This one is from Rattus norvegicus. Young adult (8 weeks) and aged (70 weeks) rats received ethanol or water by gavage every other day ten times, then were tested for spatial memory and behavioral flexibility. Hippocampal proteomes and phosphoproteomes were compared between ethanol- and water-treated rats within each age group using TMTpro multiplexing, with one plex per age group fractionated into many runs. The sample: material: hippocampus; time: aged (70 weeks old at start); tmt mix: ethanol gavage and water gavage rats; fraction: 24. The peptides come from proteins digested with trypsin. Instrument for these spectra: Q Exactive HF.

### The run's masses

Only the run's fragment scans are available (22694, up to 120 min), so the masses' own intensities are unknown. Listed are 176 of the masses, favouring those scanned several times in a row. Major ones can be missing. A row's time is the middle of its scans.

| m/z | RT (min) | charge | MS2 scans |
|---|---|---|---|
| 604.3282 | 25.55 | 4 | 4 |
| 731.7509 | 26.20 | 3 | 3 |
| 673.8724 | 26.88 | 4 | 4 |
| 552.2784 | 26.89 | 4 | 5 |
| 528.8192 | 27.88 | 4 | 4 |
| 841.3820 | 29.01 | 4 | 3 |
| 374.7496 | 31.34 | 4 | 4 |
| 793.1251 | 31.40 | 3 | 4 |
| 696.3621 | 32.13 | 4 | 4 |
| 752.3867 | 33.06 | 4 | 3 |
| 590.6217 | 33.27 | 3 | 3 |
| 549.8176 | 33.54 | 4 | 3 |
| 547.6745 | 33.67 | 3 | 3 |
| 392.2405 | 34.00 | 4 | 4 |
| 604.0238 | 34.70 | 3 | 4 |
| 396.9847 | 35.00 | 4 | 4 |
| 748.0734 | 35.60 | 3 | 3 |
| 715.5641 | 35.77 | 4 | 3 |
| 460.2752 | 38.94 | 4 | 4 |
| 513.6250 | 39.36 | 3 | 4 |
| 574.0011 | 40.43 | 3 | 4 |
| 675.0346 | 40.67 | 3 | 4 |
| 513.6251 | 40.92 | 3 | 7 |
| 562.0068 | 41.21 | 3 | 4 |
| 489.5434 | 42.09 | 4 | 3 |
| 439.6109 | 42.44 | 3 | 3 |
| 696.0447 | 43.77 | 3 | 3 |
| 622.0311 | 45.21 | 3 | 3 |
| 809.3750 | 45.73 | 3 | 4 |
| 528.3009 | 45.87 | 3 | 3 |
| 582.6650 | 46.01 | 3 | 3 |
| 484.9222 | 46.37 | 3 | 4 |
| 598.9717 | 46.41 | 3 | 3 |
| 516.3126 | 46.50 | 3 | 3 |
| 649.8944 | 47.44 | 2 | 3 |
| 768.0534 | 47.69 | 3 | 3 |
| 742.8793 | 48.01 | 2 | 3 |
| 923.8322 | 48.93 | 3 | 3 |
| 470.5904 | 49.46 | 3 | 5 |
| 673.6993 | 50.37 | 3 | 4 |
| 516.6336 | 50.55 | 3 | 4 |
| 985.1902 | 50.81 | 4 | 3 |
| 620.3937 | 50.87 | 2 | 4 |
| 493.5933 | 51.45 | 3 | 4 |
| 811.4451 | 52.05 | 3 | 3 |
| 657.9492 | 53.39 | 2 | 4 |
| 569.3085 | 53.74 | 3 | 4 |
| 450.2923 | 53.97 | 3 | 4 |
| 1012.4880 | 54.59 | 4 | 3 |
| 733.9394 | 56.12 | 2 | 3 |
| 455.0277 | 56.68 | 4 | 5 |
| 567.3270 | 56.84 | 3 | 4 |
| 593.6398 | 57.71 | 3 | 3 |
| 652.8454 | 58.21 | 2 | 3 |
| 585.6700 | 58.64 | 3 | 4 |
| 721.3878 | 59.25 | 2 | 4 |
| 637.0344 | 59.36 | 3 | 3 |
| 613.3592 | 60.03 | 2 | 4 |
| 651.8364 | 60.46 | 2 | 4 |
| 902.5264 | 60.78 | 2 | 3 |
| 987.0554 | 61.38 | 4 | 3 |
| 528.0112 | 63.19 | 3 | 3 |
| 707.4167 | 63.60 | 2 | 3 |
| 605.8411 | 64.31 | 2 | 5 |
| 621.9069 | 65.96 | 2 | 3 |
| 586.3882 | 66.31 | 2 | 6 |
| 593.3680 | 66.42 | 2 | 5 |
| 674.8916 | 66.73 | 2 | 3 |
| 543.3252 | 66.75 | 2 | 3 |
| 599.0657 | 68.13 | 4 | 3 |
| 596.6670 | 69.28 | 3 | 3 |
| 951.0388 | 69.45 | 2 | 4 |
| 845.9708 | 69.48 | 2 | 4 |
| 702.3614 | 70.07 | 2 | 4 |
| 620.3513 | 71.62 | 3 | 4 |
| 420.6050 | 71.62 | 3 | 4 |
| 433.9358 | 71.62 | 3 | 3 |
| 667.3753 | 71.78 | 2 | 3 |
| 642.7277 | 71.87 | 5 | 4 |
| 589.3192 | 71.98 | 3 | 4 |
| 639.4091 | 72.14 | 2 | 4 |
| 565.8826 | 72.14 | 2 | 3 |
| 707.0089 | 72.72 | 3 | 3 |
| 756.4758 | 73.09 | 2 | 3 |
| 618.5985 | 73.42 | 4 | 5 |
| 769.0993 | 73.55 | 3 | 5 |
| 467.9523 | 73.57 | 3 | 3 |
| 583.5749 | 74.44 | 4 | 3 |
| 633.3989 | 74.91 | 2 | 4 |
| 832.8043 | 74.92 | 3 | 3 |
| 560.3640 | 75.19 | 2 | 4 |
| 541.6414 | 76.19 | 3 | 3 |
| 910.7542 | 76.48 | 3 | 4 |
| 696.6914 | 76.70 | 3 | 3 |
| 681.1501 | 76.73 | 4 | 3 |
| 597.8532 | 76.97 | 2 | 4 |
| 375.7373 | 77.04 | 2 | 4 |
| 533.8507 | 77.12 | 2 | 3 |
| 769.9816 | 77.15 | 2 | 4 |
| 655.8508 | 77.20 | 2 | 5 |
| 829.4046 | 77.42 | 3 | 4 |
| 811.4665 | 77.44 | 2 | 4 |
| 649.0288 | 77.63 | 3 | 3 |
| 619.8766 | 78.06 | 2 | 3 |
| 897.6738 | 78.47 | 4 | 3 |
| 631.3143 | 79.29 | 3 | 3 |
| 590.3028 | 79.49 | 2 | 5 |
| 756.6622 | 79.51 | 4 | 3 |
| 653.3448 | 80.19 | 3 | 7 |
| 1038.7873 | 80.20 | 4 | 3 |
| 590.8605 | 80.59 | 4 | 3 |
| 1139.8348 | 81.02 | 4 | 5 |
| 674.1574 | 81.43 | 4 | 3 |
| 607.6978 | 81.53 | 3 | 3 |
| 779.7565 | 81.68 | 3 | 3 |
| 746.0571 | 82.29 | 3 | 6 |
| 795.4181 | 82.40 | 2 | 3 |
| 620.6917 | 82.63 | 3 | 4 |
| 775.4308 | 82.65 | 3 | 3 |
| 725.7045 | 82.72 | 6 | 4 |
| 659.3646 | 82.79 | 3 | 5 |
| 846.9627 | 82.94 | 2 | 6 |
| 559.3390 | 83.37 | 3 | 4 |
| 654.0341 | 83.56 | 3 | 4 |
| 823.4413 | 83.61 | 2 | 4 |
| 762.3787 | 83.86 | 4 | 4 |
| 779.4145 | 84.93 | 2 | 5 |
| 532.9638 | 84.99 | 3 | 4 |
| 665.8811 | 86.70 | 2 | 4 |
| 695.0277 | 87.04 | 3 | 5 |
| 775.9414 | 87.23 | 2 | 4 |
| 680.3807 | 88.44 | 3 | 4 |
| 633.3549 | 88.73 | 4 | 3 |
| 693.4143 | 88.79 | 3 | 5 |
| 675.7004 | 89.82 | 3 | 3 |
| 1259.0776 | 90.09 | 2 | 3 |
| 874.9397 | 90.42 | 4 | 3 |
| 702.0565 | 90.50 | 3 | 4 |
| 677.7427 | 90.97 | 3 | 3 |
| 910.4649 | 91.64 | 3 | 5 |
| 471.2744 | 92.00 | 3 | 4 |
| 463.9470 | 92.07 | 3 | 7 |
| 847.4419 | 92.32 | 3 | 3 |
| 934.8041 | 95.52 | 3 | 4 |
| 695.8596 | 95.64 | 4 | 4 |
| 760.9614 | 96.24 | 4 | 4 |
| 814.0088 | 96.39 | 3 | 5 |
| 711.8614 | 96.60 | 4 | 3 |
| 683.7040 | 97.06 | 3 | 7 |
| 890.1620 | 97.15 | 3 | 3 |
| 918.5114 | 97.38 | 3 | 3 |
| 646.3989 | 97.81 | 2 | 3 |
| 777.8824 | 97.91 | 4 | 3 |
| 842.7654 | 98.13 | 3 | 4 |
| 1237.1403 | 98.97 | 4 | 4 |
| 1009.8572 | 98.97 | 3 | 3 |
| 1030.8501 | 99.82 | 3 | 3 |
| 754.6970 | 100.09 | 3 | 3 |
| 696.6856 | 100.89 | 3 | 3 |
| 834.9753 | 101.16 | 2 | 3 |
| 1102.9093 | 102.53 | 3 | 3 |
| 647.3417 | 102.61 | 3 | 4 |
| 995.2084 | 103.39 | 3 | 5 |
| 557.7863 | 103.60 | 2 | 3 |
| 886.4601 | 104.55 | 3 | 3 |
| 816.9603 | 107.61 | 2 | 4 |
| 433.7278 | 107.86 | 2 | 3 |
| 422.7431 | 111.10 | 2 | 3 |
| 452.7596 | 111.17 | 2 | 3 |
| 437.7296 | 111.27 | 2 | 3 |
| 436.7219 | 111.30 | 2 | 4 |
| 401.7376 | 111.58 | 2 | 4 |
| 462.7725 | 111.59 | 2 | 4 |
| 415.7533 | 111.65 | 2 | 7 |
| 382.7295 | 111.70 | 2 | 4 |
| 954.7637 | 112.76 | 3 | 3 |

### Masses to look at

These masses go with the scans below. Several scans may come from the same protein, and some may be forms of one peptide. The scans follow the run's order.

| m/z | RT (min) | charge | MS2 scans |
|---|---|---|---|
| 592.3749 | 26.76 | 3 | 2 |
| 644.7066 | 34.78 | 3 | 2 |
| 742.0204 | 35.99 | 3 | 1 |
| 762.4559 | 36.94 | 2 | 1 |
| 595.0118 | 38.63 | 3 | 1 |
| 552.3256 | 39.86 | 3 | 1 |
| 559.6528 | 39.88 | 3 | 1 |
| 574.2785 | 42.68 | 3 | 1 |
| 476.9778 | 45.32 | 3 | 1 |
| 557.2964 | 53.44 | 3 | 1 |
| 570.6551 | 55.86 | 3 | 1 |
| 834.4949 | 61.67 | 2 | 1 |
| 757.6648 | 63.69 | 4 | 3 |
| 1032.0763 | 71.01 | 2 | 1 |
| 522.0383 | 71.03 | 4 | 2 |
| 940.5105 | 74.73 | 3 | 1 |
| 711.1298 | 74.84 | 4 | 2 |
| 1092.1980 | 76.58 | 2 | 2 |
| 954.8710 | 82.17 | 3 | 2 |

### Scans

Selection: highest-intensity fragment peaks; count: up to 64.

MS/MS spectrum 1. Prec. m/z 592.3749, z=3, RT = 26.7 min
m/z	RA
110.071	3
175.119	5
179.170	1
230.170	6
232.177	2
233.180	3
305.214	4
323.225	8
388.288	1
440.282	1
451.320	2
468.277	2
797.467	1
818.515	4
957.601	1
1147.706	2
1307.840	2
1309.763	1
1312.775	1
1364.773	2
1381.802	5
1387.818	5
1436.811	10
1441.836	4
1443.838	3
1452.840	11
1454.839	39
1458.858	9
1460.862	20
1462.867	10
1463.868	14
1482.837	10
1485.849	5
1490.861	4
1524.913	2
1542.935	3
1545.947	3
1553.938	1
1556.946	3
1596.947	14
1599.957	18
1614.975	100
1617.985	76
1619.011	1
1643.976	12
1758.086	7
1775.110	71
Fragment annotation: y1 at 175.119, y4 at 818.515, y6 at 1307.840, b1 at 468.277, b3 at 957.601, a1 at 440.282, precursor at 1775.110, cleaved tag at 305.214
Candidate peptides:
* (tmtpro)-YGK(tmtpro)PNK(tmtpro)R (0.90)

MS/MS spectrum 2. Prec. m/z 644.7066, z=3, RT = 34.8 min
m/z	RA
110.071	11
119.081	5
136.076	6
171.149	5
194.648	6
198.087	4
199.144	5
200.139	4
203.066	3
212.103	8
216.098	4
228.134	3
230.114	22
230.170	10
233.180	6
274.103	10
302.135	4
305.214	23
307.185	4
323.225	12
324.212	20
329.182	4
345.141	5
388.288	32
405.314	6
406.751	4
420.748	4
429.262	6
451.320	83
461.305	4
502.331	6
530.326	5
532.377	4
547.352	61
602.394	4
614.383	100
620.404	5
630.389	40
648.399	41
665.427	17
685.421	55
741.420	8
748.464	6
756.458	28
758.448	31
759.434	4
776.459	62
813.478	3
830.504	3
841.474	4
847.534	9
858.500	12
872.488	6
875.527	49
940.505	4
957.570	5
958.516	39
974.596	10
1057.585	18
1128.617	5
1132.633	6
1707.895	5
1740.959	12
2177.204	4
Fragment annotation: y1 at 451.320, y2 at 614.383, y3 at 685.421, y4 at 756.458, y6 at 958.516, y7 at 1057.585, b2 at 547.352, b3 at 648.399, b4 at 776.459, b5 at 875.527, b6 at 974.596, y6-H2O at 940.505, b2-NH3 at 530.326, b3-H2O at 630.389, b4-H2O at 758.448, b4-NH3 at 759.434, b5-NH3 at 858.500, b5-H2O 2+ at 429.262, b6-NH3 at 957.570, a1 at 405.314, a3 at 620.404, a4 at 748.464, a5 at 847.534, internal VV-CO at 171.149, internal NT-H2O at 198.087, internal VV at 199.144, internal QV-CO at 200.139, internal SD at 203.066, internal TQ-H2O at 212.103, internal NT at 216.098, internal QV at 228.134, internal TQ at 230.114, internal SDA at 274.103, internal VSD at 302.135, internal TQV at 329.182, internal SDAA at 345.141, immonium Y at 136.076, cleaved tag at 305.214
Candidate peptides:
* K(tmtpro)NTQVVSDAAYK(tmtpro) (0.90)
* (tmtpro)-KNTQVVSDAAYK(tmtpro) (0.10)
Too few site-determining ions to place the modification firmly.

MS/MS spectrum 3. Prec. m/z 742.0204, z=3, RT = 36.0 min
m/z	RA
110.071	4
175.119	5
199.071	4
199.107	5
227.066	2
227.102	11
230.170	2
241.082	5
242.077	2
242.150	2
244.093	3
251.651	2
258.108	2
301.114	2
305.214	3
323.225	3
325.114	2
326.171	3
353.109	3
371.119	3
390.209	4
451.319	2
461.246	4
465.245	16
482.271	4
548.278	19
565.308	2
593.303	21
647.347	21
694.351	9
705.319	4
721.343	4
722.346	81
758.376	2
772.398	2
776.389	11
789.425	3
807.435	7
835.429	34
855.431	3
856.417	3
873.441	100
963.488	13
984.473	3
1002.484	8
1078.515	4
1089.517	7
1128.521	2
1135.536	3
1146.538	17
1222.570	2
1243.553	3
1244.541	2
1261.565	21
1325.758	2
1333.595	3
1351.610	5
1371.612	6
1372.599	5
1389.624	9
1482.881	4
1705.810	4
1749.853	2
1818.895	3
Fragment annotation: y1 at 175.119, y3 at 390.209, y4 at 461.246, y5 at 548.278, y6 at 647.347, y7 at 776.389, y8 at 873.441, y9 at 1002.484, y10 at 1089.517, y11 at 1146.538, y12 at 1261.565, y13 at 1389.624, b1 at 465.245, b2 at 593.303, b3 at 722.346, b4 at 835.429, b5 at 963.488, b6 at 1078.515, b7 at 1135.536, b8 at 1222.570, b9 at 1351.610, y7-H2O at 758.376, y8-H2O at 855.431, y8-NH3 at 856.417, y9-H2O at 984.473, y11-H2O at 1128.521, y12-H2O at 1243.553, y12-NH3 at 1244.541, y13-H2O at 1371.612, y13-NH3 at 1372.599, b3-NH3 at 705.319, b9-H2O at 1333.595, a2 at 565.308, a3 at 694.351, a4 at 807.435, internal EP-CO at 199.107, internal EP at 227.102, internal IQ at 242.150, internal QN(deam) at 244.093, internal QE at 258.108, internal QN(deam)G at 301.114, internal PEV at 326.171, cleaved tag at 305.214
Candidate peptides:
* (tmtpro)-C(cam)QEIQN(deam)GSEPEVSASQR (0.99)

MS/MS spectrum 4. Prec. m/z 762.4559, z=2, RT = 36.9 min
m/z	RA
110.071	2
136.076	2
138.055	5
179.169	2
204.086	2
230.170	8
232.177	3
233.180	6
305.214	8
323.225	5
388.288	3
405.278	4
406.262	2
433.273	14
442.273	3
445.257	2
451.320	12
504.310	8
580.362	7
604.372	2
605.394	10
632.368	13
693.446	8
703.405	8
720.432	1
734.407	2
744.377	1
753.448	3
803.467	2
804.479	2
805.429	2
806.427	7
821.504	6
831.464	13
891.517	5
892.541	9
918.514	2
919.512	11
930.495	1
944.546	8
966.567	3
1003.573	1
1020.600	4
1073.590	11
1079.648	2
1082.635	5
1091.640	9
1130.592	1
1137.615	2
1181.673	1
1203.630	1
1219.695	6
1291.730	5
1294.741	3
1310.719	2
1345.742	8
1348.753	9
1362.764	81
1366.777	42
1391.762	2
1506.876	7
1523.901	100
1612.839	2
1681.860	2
Fragment annotation: y1 at 451.320, y2 at 580.362, y3 at 693.446, y4 at 821.504, y5 at 892.541, y6 at 1020.600, y7 at 1091.640, b1 at 433.273, b2 at 504.310, b3 at 632.368, b4 at 703.405, b5 at 831.464, b6 at 944.546, b7 at 1073.590, y4-NH3 at 804.479, y6-NH3 at 1003.573, a1 at 405.278, a3 at 604.372, a5 at 803.467, precursor-H2O 2+ at 753.448, precursor at 1523.901, cleaved tag at 305.214
Candidate peptides:
* (tmtpro)-QAQAQLEK(tmtpro) (0.99)

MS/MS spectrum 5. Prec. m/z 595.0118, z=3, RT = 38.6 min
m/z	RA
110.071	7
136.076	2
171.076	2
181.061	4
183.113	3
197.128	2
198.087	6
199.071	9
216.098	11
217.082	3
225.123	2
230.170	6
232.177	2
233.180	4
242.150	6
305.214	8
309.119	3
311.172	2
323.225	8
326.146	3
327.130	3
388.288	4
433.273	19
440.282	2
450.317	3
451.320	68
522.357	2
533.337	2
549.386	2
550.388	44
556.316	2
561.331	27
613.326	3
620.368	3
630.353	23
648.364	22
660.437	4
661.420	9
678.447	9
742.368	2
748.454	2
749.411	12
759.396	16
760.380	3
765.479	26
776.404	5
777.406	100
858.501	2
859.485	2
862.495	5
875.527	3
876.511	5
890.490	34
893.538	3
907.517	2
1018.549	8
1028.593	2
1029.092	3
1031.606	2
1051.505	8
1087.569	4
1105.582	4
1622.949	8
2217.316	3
Fragment annotation: y1 at 451.320, y2 at 550.388, y3 at 678.447, y4 at 765.479, y5 at 893.538, b1 at 433.273, b2 at 561.331, b3 at 648.364, b4 at 777.406, b5 at 890.490, b6 at 1018.549, b7 at 1105.582, y3-H2O at 660.437, y3-NH3 at 661.420, y4-NH3 at 748.454, y5-H2O at 875.527, y5-NH3 at 876.511, b3-H2O at 630.353, b4-H2O at 759.396, b4-NH3 at 760.380, b7-H2O at 1087.569, a2 at 533.337, a3 at 620.368, a4 at 749.411, a5 at 862.495, internal QS-H2O at 198.087, internal SE-H2O at 199.071, internal QS at 216.098, internal SE at 217.082, internal LQ at 242.150, cleaved tag at 305.214
Candidate peptides:
* (tmtpro)-QQSELQSQVK(tmtpro) (0.99)

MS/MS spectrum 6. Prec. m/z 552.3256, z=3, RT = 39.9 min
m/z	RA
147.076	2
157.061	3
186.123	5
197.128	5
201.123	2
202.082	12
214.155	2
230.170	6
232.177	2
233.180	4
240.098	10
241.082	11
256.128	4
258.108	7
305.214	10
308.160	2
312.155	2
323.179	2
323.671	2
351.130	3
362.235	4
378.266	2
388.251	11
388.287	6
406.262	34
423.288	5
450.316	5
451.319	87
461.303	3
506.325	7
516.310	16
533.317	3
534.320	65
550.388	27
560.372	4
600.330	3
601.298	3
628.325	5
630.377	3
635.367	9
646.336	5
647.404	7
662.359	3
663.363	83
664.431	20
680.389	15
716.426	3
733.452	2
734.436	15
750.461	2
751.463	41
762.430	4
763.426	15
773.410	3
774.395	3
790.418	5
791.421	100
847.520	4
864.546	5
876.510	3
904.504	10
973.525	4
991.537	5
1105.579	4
Fragment annotation: y1 at 451.319, y2 at 550.388, y3 at 664.431, y4 at 751.463, y5 at 864.546, b1 at 406.262, b2 at 534.320, b3 at 663.363, b4 at 791.421, b5 at 904.504, b6 at 991.537, b7 at 1105.579, y3-NH3 at 647.404, y4-H2O at 733.452, y4-NH3 at 734.436, y5-NH3 at 847.520, b2-H2O at 516.310, b3-NH3 at 646.336, b4-H2O at 773.410, b4-NH3 at 774.395, b6-H2O at 973.525, a1 at 378.266, a2 at 506.325, a3 at 635.367, a4 at 763.426, a5 at 876.510, internal IS at 201.123, internal SN at 202.082, internal QE-H2O at 240.098, internal QE at 258.108, cleaved tag at 305.214
Candidate peptides:
* (tmtpro)-TQEQISNVK(tmtpro) (0.99)

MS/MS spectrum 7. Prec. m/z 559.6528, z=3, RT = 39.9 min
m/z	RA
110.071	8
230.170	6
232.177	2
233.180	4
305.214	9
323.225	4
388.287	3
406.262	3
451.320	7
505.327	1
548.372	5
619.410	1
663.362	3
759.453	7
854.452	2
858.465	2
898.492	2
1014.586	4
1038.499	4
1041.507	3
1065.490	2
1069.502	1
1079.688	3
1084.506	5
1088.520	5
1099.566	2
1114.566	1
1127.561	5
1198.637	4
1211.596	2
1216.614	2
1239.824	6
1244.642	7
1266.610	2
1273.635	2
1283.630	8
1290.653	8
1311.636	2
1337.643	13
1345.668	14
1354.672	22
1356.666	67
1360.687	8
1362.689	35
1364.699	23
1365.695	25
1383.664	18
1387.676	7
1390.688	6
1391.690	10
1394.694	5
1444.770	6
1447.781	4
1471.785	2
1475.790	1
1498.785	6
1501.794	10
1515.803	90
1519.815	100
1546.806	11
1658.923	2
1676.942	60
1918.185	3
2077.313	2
Fragment annotation: no assignments
Candidate peptides: unknown

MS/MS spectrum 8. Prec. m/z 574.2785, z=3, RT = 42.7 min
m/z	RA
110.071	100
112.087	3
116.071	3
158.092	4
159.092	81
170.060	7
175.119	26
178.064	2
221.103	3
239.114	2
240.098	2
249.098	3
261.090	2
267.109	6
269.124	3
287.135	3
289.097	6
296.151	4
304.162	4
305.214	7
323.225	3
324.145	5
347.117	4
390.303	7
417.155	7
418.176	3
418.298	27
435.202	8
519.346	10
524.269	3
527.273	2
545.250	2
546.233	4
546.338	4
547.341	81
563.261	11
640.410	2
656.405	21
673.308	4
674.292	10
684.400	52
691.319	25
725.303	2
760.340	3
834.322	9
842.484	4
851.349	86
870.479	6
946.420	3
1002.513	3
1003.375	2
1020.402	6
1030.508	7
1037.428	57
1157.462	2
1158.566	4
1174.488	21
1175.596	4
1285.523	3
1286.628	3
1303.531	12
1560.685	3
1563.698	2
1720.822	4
Fragment annotation: y1 at 175.119, y2 at 304.162, y3 at 435.202, y4 at 563.261, y5 at 691.319, y6 at 851.349, y7 at 1037.428, y8 at 1174.488, y9 at 1303.531, b1 at 418.298, b2 at 547.341, b3 at 684.400, b4 at 870.479, b5 at 1030.508, b6 at 1158.566, b7 at 1286.628, y1-NH3 at 158.092, y2-NH3 at 287.135, y3-NH3 at 418.176, y4-H2O at 545.250, y4-NH3 at 546.233, y5-H2O at 673.308, y5-NH3 at 674.292, y6-NH3 at 834.322, y7-NH3 at 1020.402, y8-NH3 at 1157.462, y9-H2O at 1285.523, a1 at 390.303, a2 at 519.346, a3 at 656.405, a4 at 842.484, a5 at 1002.513, precursor at 1720.822, internal EH-CO at 239.114, internal EH-H2O at 249.098, internal ME at 261.090, internal EH at 267.109, internal C(cam)Q at 289.097, internal HW-CO at 296.151, internal HW at 324.145, internal WC(cam) at 347.117, internal C(cam)QQ at 417.155, immonium H at 110.071, immonium R-NH3 at 112.087, immonium W at 159.092, cleaved tag at 305.214
Candidate peptides:
* (tmtpro)-LEHWC(cam)QQMER (0.99)

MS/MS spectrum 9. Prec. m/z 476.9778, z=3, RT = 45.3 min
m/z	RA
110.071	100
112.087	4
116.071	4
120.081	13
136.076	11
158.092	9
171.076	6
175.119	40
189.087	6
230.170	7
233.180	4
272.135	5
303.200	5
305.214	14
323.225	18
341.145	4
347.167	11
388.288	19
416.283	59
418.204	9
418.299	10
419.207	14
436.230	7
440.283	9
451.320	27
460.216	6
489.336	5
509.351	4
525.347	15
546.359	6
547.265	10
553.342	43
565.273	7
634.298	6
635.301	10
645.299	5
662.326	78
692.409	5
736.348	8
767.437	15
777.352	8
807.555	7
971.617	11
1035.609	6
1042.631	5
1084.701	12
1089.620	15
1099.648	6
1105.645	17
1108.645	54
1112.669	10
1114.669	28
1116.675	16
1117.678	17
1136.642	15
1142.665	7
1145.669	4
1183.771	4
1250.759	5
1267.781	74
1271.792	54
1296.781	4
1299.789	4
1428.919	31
Fragment annotation: y1 at 175.119, y6 at 692.409, b3 at 971.617, b4 at 1084.701, b5 at 1183.771, y1-NH3 at 158.092, precursor at 1428.919, immonium R-NH3 at 112.087, immonium F at 120.081, cleaved tag at 305.214
Candidate peptides:
* (tmtpro)-K(tmtpro)SFLVAR (0.90)

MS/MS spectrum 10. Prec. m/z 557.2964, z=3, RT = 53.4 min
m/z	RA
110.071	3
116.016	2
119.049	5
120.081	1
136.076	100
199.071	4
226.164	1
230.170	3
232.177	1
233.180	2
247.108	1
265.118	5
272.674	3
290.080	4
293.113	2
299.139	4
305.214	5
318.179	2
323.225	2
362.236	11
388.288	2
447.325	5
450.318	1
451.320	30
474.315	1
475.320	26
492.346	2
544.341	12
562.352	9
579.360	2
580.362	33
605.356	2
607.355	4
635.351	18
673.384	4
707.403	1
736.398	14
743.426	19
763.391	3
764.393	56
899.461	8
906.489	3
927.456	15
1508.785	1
Fragment annotation: y1 at 451.320, y1 2+ at 226.164, y2 at 580.362, y3 at 743.426, y4 at 906.489, b1 at 362.236, b2 at 475.320, b3 at 635.351, b4 at 764.393, b5 at 927.456, y2-H2O at 562.352, a2 at 447.325, a3 at 607.355, a4 at 736.398, a5 at 899.461, internal EY-CO at 265.118, internal C(cam)E at 290.080, internal EY at 293.113, immonium Y at 136.076, cleaved tag at 305.214
Candidate peptides:
* (tmtpro)-GIC(cam)EYYEK(tmtpro) (0.99)

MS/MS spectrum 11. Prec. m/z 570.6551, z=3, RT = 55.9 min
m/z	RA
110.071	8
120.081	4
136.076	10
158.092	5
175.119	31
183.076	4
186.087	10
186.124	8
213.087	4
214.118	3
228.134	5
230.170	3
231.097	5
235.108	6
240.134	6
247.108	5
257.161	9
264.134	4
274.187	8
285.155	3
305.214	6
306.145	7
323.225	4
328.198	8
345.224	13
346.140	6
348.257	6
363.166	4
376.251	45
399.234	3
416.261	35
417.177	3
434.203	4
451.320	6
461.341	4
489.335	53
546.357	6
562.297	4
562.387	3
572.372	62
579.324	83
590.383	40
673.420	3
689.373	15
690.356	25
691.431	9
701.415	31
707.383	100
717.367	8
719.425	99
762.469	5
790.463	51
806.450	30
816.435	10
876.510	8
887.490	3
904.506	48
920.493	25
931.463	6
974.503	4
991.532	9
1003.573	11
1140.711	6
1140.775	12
Fragment annotation: y1 at 175.119, y2 at 274.187, y3 at 345.224, y4 at 416.261, y5 at 579.324, y6 at 707.383, y7 at 806.450, y8 at 920.493, y9 at 991.532, b1 at 376.251, b2 at 489.335, b3 at 590.383, b4 at 719.425, b5 at 790.463, b6 at 904.506, b7 at 1003.573, y1-NH3 at 158.092, y2-NH3 at 257.161, y3-NH3 at 328.198, y4-NH3 at 399.234, y5-NH3 at 562.297, y6-NH3 at 690.356, y9-NH3 at 974.503, b3-H2O at 572.372, b4-H2O at 701.415, a1 at 348.257, a2 at 461.341, a3 at 562.387, a4 at 691.431, a5 at 762.469, a6 at 876.510, internal AN at 186.087, internal NV-CO at 186.124, internal TE-H2O at 213.087, internal NV at 214.118, internal VQ at 228.134, internal TE at 231.097, internal YA at 235.108, internal ANV at 285.155, internal YAA at 306.145, internal QYA at 363.166, internal QYAA at 434.203, immonium Y at 136.076, cleaved tag at 305.214
Candidate peptides:
* (tmtpro)-ALTEANVQYAAVR (0.99)

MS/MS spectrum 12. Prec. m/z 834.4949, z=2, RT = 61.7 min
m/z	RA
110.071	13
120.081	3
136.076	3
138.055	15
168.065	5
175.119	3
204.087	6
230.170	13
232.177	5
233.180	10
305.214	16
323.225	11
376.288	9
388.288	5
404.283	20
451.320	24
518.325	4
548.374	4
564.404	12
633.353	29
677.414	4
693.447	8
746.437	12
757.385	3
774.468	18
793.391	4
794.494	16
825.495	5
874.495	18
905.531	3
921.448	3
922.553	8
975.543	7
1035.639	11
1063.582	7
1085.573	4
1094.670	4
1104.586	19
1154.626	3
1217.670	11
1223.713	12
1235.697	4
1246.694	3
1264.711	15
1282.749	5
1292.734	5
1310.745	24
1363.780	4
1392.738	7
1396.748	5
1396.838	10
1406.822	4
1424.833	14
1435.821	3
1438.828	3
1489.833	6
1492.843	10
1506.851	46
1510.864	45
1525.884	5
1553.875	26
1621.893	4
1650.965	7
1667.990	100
Fragment annotation: y1 at 451.320, y2 at 564.404, y3 at 693.447, y4 at 794.494, y5 at 922.553, y6 at 1035.639, y8 at 1264.711, b1 at 404.283, b2 at 518.325, b3 at 633.353, b4 at 746.437, b5 at 874.495, b6 at 975.543, b7 at 1104.586, b8 at 1217.670, y5-NH3 at 905.531, y8-H2O at 1246.694, a1 at 376.288, precursor-H2O 2+ at 825.495, precursor at 1667.990, cleaved tag at 305.214
Candidate peptides:
* (tmtpro)-VNDLQTELK(tmtpro) (0.99)

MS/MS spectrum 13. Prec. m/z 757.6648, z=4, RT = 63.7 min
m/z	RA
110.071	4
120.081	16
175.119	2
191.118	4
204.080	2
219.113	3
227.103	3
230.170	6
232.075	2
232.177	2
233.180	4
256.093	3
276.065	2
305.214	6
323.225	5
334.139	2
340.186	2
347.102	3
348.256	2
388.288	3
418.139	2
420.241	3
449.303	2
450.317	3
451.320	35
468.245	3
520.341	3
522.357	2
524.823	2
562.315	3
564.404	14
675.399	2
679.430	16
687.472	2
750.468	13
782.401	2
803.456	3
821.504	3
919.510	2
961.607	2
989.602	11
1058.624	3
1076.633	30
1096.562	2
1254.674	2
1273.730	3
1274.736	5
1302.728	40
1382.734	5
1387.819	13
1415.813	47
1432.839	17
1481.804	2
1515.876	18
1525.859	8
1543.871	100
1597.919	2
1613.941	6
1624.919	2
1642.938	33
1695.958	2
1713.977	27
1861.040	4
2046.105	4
Fragment annotation: y1 at 451.320, y2 at 564.404, y3 at 679.430, y4 at 750.468, y5 at 821.504, y7 at 1096.562, b1 at 420.241, b3 at 989.602, b4 at 1076.633, b6 at 1302.728, b7 at 1415.813, b8 at 1543.871, b9 at 1642.938, b10 at 1713.977, b11 at 1861.040, b4-H2O at 1058.624, b8-H2O at 1525.859, b9-H2O at 1624.919, b10-H2O at 1695.958, a3 at 961.607, a6 at 1274.736, a7 at 1387.819, a8 at 1515.876, internal AF-CO at 191.118, internal C(cam)A-CO at 204.080, internal AF at 219.113, internal PE at 227.103, internal C(cam)A at 232.075, internal DC(cam) at 276.065, internal FAD at 334.139, internal PEL at 340.186, internal ADC(cam) at 347.102, internal ADC(cam)A at 418.139, internal PELQ at 468.245, immonium H at 110.071, immonium F at 120.081, cleaved tag at 305.214
Candidate peptides:
* (tmtpro)-DK(tmtpro)HSPELQVAFADC(cam)AADIK(tmtpro) (0.99)

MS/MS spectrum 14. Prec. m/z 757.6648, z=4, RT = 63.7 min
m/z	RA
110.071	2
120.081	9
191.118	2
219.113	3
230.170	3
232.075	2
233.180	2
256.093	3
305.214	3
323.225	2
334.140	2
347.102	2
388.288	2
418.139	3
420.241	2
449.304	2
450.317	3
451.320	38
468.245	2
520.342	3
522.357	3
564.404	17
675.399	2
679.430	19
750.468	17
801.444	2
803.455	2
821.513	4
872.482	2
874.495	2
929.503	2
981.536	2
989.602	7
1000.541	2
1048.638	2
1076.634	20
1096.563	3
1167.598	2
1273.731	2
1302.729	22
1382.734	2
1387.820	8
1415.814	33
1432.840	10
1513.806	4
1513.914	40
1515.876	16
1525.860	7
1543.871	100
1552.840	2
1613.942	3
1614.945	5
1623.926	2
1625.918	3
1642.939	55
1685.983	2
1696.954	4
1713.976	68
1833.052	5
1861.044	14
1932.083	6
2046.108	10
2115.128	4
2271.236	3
Same precursor as scan 13 and at about the same time. Recurring here: that scan's b9, b10, b11, y1, y2, y3, y4 and y7.
Fragment annotation: y1 at 451.320, y2 at 564.404, y3 at 679.430, y4 at 750.468, y6 at 981.536, y7 at 1096.563, y8 at 1167.598, b1 at 420.241, b3 at 989.602, b4 at 1076.634, b6 at 1302.729, b7 at 1415.814, b8 at 1543.871, b9 at 1642.939, b10 at 1713.976, b11 at 1861.044, b12 at 1932.083, b8-H2O at 1525.860, b9-NH3 at 1625.918, b10-NH3 at 1696.954, a4 at 1048.638, a7 at 1387.820, a8 at 1515.876, a9 at 1614.945, a10 at 1685.983, a11 at 1833.052, internal AF-CO at 191.118, internal AF at 219.113, internal C(cam)A at 232.075, internal FAD at 334.140, internal ADC(cam) at 347.102, internal ADC(cam)A at 418.139, internal PELQ at 468.245, immonium H at 110.071, immonium F at 120.081, cleaved tag at 305.214
Candidate peptides:
* (tmtpro)-DK(tmtpro)HSPELQVAFADC(cam)AADIK(tmtpro) (0.99)

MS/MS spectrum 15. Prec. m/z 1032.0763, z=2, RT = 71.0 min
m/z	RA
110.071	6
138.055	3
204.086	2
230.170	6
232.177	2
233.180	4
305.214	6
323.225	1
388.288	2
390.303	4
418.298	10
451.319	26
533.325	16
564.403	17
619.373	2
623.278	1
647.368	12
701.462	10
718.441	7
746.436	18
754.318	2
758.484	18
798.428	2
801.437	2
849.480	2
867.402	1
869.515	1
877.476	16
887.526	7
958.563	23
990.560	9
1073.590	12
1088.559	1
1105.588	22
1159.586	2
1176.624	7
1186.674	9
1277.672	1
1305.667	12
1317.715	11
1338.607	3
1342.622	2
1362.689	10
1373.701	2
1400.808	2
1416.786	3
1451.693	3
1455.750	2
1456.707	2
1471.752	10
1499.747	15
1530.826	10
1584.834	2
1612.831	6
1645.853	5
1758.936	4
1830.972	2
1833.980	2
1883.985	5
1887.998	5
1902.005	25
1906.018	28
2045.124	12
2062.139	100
Fragment annotation: y1 at 451.319, y2 at 564.403, y3 at 701.462, y4 at 758.484, y5 at 887.526, y6 at 958.563, y7 at 1073.590, y8 at 1186.674, y9 at 1317.715, y10 at 1416.786, y11 at 1530.826, y12 at 1645.853, b1 at 418.298, b2 at 533.325, b3 at 647.368, b4 at 746.436, b5 at 877.476, b6 at 990.560, b7 at 1105.588, b8 at 1176.624, b9 at 1305.667, b10 at 1362.689, b11 at 1499.747, b12 at 1612.831, y5-H2O at 869.515, b7-NH3 at 1088.559, a1 at 390.303, a3 at 619.373, a4 at 718.441, a5 at 849.480, a9 at 1277.672, a11 at 1471.752, a12 at 1584.834, immonium H at 110.071, cleaved tag at 305.214
Candidate peptides:
* (tmtpro)-LDNVMLDAEGHIK(tmtpro) (0.99)

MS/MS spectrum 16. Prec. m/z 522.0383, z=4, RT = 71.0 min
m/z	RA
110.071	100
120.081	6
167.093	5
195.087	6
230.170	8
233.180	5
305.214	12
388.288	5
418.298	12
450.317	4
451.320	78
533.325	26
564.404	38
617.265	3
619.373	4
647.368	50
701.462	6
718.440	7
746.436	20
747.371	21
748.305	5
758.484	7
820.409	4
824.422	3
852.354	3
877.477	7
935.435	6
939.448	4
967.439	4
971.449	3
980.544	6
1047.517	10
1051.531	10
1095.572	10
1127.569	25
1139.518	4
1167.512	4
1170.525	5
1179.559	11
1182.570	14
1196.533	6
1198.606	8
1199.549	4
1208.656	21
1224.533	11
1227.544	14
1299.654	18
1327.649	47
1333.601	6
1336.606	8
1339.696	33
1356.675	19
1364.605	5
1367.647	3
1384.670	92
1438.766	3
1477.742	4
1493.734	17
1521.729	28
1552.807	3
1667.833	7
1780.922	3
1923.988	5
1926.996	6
Against scan 15, this peptide measures about 21.99 Da heavier. The peaks in common include scan 15's b2, b3, b4, b5, y1, y2, y3 and y4. Moved by the same mass: that scan's b7 to 1127.569, b8 to 1198.606, b9 to 1327.649, b10 to 1384.670, b11 to 1521.729.
Fragment annotation: y1 at 451.320, y2 at 564.404, y3 at 701.462, y4 at 758.484, y7 at 1095.572, y8 at 1208.656, y9 at 1339.696, y10 at 1438.766, y11 at 1552.807, y12 at 1667.833, b1 at 418.298, b2 at 533.325, b3 at 647.368, b4 at 746.436, b5 at 877.477, b7 at 1127.569, b8 at 1198.606, b9 at 1327.649, b10 at 1384.670, b11 at 1521.729, b10-NH3 at 1367.647, a3 at 619.373, a4 at 718.440, a9 at 1299.654, a10 at 1356.675, a11 at 1493.734, internal GH-CO at 167.093, internal GH at 195.087, immonium H at 110.071, cleaved tag at 305.214
Candidate peptides:
* (tmtpro)-LDNVMLDAEGHIK(tmtpro) with a sodium ion in place of a proton (+21.982 Da); the site is not settled (0.90)

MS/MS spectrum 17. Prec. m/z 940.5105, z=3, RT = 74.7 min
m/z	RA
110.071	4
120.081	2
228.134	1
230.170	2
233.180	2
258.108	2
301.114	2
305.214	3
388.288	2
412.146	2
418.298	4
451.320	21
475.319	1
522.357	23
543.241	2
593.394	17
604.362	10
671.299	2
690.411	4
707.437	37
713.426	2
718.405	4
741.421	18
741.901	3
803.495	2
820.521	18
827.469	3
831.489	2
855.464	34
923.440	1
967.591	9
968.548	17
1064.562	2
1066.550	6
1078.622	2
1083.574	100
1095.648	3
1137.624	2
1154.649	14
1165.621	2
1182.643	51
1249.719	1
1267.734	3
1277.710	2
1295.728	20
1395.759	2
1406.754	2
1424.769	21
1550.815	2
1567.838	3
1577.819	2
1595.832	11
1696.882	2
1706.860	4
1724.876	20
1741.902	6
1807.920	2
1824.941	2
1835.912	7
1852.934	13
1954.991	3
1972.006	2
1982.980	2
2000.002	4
Fragment annotation: y1 at 451.320, y2 at 522.357, y3 at 593.394, y4 at 707.437, y5 at 820.521, y6 at 967.591, y7 at 1095.648, y10 at 1395.759, b1 at 418.298, b2 at 475.319, b3 at 604.362, b4 at 741.421, b5 at 855.464, b6 at 968.548, b7 at 1083.574, b8 at 1182.643, b9 at 1295.728, b10 at 1424.769, b12 at 1595.832, b13 at 1724.876, b14 at 1852.934, b15 at 2000.002, y4-NH3 at 690.411, y5-NH3 at 803.495, y7-NH3 at 1078.622, b7-NH3 at 1066.550, b8-NH3 at 1165.621, b9-H2O at 1277.710, b10-H2O at 1406.754, b12-H2O at 1577.819, b13-H2O at 1706.860, b14-NH3 at 1835.912, b15-NH3 at 1982.980, a4 at 713.426, a5 at 827.469, a8 at 1154.649, a9 at 1267.734, a12 at 1567.838, a13 at 1696.882, a14 at 1824.941, a15 at 1972.006, internal NI at 228.134, internal EQ at 258.108, internal EGN at 301.114, immonium H at 110.071, immonium F at 120.081, cleaved tag at 305.214
Candidate peptides:
* (tmtpro)-LGEHNIDVLEGNEQFINAAK(tmtpro) (0.99)

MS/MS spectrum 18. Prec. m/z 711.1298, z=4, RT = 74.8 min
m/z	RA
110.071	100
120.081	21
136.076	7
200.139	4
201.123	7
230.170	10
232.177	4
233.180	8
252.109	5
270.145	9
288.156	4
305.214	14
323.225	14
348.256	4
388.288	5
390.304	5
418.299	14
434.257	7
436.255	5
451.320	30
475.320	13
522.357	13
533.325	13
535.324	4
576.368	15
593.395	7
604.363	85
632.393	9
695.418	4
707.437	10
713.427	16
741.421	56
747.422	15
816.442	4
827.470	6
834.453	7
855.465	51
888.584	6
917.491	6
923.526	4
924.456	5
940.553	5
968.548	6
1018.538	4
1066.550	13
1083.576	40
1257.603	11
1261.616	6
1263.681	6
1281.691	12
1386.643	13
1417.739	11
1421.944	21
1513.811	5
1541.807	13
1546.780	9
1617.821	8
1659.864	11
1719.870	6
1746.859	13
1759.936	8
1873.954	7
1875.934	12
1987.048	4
Compared with scan 17, this peptide measures about 21.98 Da heavier. The peaks in common include scan 17's b4, b5, b6, b7, y1, y2, y3 and y4. Shifted by that mass: that scan's b13 to 1746.859, y10 to 1417.739.
Fragment annotation: y1 at 451.320, y2 at 522.357, y3 at 593.395, y4 at 707.437, y10 at 1417.739, y11 at 1546.780, y12 at 1659.864, y14 at 1873.954, y15 at 1987.048, b1 at 418.299, b2 at 475.320, b3 at 604.363, b4 at 741.421, b5 at 855.465, b6 at 968.548, b7 at 1083.576, b13 at 1746.859, b7-NH3 at 1066.550, a1 at 390.304, a3 at 576.368, a4 at 713.427, a5 at 827.470, a6 at 940.553, internal HN at 252.109, immonium H at 110.071, immonium F at 120.081, cleaved tag at 305.214
Candidate peptides:
* (tmtpro)-LGEHNIDVLEGNEQFINAAK(tmtpro) + a sodium ion in place of a proton (+21.982 Da) (site open) (0.90)

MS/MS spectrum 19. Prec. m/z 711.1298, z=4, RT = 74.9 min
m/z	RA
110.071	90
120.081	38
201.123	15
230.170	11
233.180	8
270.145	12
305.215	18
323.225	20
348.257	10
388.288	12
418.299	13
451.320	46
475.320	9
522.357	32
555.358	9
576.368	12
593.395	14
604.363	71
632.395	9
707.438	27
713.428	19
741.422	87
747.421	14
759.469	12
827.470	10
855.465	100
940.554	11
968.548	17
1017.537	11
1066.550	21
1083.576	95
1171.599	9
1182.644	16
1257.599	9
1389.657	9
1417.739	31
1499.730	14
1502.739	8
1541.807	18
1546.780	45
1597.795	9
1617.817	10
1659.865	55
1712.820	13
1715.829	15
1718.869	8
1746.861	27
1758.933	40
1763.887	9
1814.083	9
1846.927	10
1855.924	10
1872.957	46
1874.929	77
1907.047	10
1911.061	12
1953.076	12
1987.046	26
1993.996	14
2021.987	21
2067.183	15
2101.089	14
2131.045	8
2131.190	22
Same precursor as scan 18 and at about the same time. A modification may sit on another residue here, which would move the fragments between the two sites. Shared peaks include scan 18's b13, y1, y2, y3, y4, y11, y12 and y15.
Fragment annotation: y1 at 451.320, y2 at 522.357, y3 at 593.395, y4 at 707.438, y11 at 1546.780, y12 at 1659.865, y13 at 1758.933, y15 at 1987.046, y16 at 2101.089, b1 at 418.299, b2 at 475.320, b3 at 604.363, b4 at 741.422, b5 at 855.465, b6 at 968.548, b7 at 1083.576, b8 at 1182.644, b12 at 1617.817, b13 at 1746.861, b14 at 1874.929, b15 at 2021.987, b7-NH3 at 1066.550, a3 at 576.368, a4 at 713.428, a5 at 827.470, a6 at 940.554, a13 at 1718.869, a14 at 1846.927, a15 at 1993.996, immonium H at 110.071, immonium F at 120.081, cleaved tag at 305.215
Candidate peptides:
* (tmtpro)-LGEHNIDVLEGNEQFINAAK(tmtpro) + a sodium ion in place of a proton (+21.982 Da) (site open) (0.90)

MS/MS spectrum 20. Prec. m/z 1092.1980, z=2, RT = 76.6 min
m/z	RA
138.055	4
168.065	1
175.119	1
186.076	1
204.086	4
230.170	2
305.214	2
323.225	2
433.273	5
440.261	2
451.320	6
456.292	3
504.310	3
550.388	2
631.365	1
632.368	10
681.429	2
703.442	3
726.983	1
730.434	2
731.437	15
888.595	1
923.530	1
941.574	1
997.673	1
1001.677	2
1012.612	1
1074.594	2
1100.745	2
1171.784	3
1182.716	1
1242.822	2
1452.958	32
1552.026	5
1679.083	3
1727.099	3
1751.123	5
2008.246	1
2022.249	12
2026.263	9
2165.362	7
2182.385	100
Fragment annotation: y1 at 175.119, y4 at 456.292, y5 at 888.595, y6 at 1001.677, y7 at 1100.745, y8 at 1171.784, y9 at 1242.822, y11 at 1452.958, y11 2+ at 726.983, y12 at 1552.026, y14 at 1751.123, b1 at 433.273, b2 at 504.310, b3 at 632.368, b4 at 731.437, b6 at 941.574, b7 at 1012.612, b9 at 1182.716, a4 at 703.442, cleaved tag at 305.214
Candidate peptides:
* (tmtpro)-QAQVPLAAVIK(tmtpro)PLAR (0.99)

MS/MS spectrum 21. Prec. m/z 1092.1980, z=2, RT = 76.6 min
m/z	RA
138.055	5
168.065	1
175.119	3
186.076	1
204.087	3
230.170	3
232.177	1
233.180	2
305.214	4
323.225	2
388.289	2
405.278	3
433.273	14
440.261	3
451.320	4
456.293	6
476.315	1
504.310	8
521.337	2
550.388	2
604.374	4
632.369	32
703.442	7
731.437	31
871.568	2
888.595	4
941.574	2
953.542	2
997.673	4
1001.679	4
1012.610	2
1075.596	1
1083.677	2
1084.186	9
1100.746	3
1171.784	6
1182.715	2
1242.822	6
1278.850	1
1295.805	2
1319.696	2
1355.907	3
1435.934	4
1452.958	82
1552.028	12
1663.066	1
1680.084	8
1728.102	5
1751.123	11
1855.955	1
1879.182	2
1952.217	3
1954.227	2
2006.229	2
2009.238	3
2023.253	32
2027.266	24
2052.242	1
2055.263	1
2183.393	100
The same precursor as scan 20 and at about the same time. Shared peaks include scan 20's y5, y6, y7, y8, y9, y11, y12 and y14.
Fragment annotation: y1 at 175.119, y4 at 456.293, y5 at 888.595, y6 at 1001.679, y7 at 1100.746, y8 at 1171.784, y9 at 1242.822, y10 at 1355.907, y11 at 1452.958, y12 at 1552.028, y13 at 1680.084, y14 at 1751.123, b1 at 433.273, b2 at 504.310, b3 at 632.369, b4 at 731.437, b6 at 941.574, b7 at 1012.610, b9 at 1182.715, b10 at 1295.805, b11 at 1728.102, y5-NH3 at 871.568, y11-NH3 at 1435.934, y13-NH3 at 1663.066, a1 at 405.278, a2 at 476.315, a3 at 604.374, a4 at 703.442, precursor-NH3 2+ at 1083.677, precursor at 2183.393, cleaved tag at 305.214
Candidate peptides:
* (tmtpro)-QAQVPLAAVIK(tmtpro)PLAR (0.99)

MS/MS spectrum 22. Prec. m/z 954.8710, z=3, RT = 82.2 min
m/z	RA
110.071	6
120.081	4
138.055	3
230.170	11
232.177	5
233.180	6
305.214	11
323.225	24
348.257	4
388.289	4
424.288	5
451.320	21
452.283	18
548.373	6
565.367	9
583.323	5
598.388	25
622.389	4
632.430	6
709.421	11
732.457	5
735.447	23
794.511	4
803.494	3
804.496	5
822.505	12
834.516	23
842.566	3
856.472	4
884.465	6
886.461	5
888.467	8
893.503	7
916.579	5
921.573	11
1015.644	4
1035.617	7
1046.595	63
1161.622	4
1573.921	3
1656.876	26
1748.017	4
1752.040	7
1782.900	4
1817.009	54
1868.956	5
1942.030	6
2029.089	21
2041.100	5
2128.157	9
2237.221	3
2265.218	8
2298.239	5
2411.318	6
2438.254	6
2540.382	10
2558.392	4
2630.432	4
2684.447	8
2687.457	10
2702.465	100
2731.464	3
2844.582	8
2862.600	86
Fragment annotation: no assignments
Candidate peptides: no peptide assigned
Several fragments fit a peptide of similar m/z: (tmtpro)-SNLLALVGGGSSPK(tmtpro), charge 2, m/z 954.57; its peaks: y1 at 451.320, y2 at 548.373, b4 at 732.457, b5 at 803.494, y7 at 893.503, b6 at 916.579, b7 at 1015.644

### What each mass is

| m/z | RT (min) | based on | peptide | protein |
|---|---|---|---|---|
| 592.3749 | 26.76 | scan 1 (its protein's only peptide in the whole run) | (tmtpro)-YGK(tmtpro)PNK(tmtpro)R | Hdgfl2 (or a close relative) (rests on one peptide) |
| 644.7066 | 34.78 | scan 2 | K(tmtpro)NTQVVSDAAYK(tmtpro) (site uncertain) | Nebl |
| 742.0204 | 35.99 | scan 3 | (tmtpro)-C(cam)QEIQN(deam)GSEPEVSASQR | Sugt1 |
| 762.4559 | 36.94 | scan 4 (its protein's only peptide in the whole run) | (tmtpro)-QAQAQLEK(tmtpro) | Cacnb2 (rests on one peptide) |
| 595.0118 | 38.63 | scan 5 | (tmtpro)-QQSELQSQVK(tmtpro) | Nebl |
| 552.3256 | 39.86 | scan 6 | (tmtpro)-TQEQISNVK(tmtpro) | Nebl |
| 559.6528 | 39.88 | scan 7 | unassigned | - |
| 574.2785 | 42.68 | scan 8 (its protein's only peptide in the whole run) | (tmtpro)-LEHWC(cam)QQMER | Dlgap3 (rests on one peptide) |
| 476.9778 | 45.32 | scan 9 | (tmtpro)-K(tmtpro)SFLVAR | Ptpn23 |
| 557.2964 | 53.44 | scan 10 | (tmtpro)-GIC(cam)EYYEK(tmtpro) | Sugt1 |
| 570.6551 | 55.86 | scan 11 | (tmtpro)-ALTEANVQYAAVR | Ptpn23 |
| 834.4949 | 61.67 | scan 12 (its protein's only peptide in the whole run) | (tmtpro)-VNDLQTELK(tmtpro) | Lmtk2 (rests on one peptide) |
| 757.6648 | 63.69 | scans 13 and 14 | (tmtpro)-DK(tmtpro)HSPELQVAFADC(cam)AADIK(tmtpro) | Ptcd3 |
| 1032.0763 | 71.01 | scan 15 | (tmtpro)-LDNVMLDAEGHIK(tmtpro) | Prkcg |
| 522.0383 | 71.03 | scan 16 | (tmtpro)-LDNVMLDAEGHIK(tmtpro) with a sodium ion in place of a proton (+21.982 Da) (unlocalised) | Prkcg |
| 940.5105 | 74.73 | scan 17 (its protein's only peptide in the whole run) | (tmtpro)-LGEHNIDVLEGNEQFINAAK(tmtpro) | Trypsin (P00761) of Sus scrofa, a contaminant (rests on one peptide) |
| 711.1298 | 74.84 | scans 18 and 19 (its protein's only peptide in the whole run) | (tmtpro)-LGEHNIDVLEGNEQFINAAK(tmtpro) with a sodium ion in place of a proton (+21.982 Da) (unlocalised) | Trypsin (P00761) of Sus scrofa, a contaminant (rests on one peptide) |
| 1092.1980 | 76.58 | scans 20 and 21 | (tmtpro)-QAQVPLAAVIK(tmtpro)PLAR | Sec24c |
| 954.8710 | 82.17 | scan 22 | unassigned | - |

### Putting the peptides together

- Scans 2, 5 and 6: 3 peptides of Lasp-2 (Nebl, A6JM82). These scans cover residues 76-85, 113-121 and 148-159 of its 270 residues.
- Scans 3 and 10: 2 peptides of Protein SGT1 homolog (Sugt1, B0BN85). These scans cover residues 86-93 and 122-138 of its 336 residues.
- Scans 9 and 11: 2 peptides of Tyrosine-protein phosphatase non-receptor type 23 (Ptpn23, O88902). These scans cover residues 24-30 and 456-468 of its 1499 residues.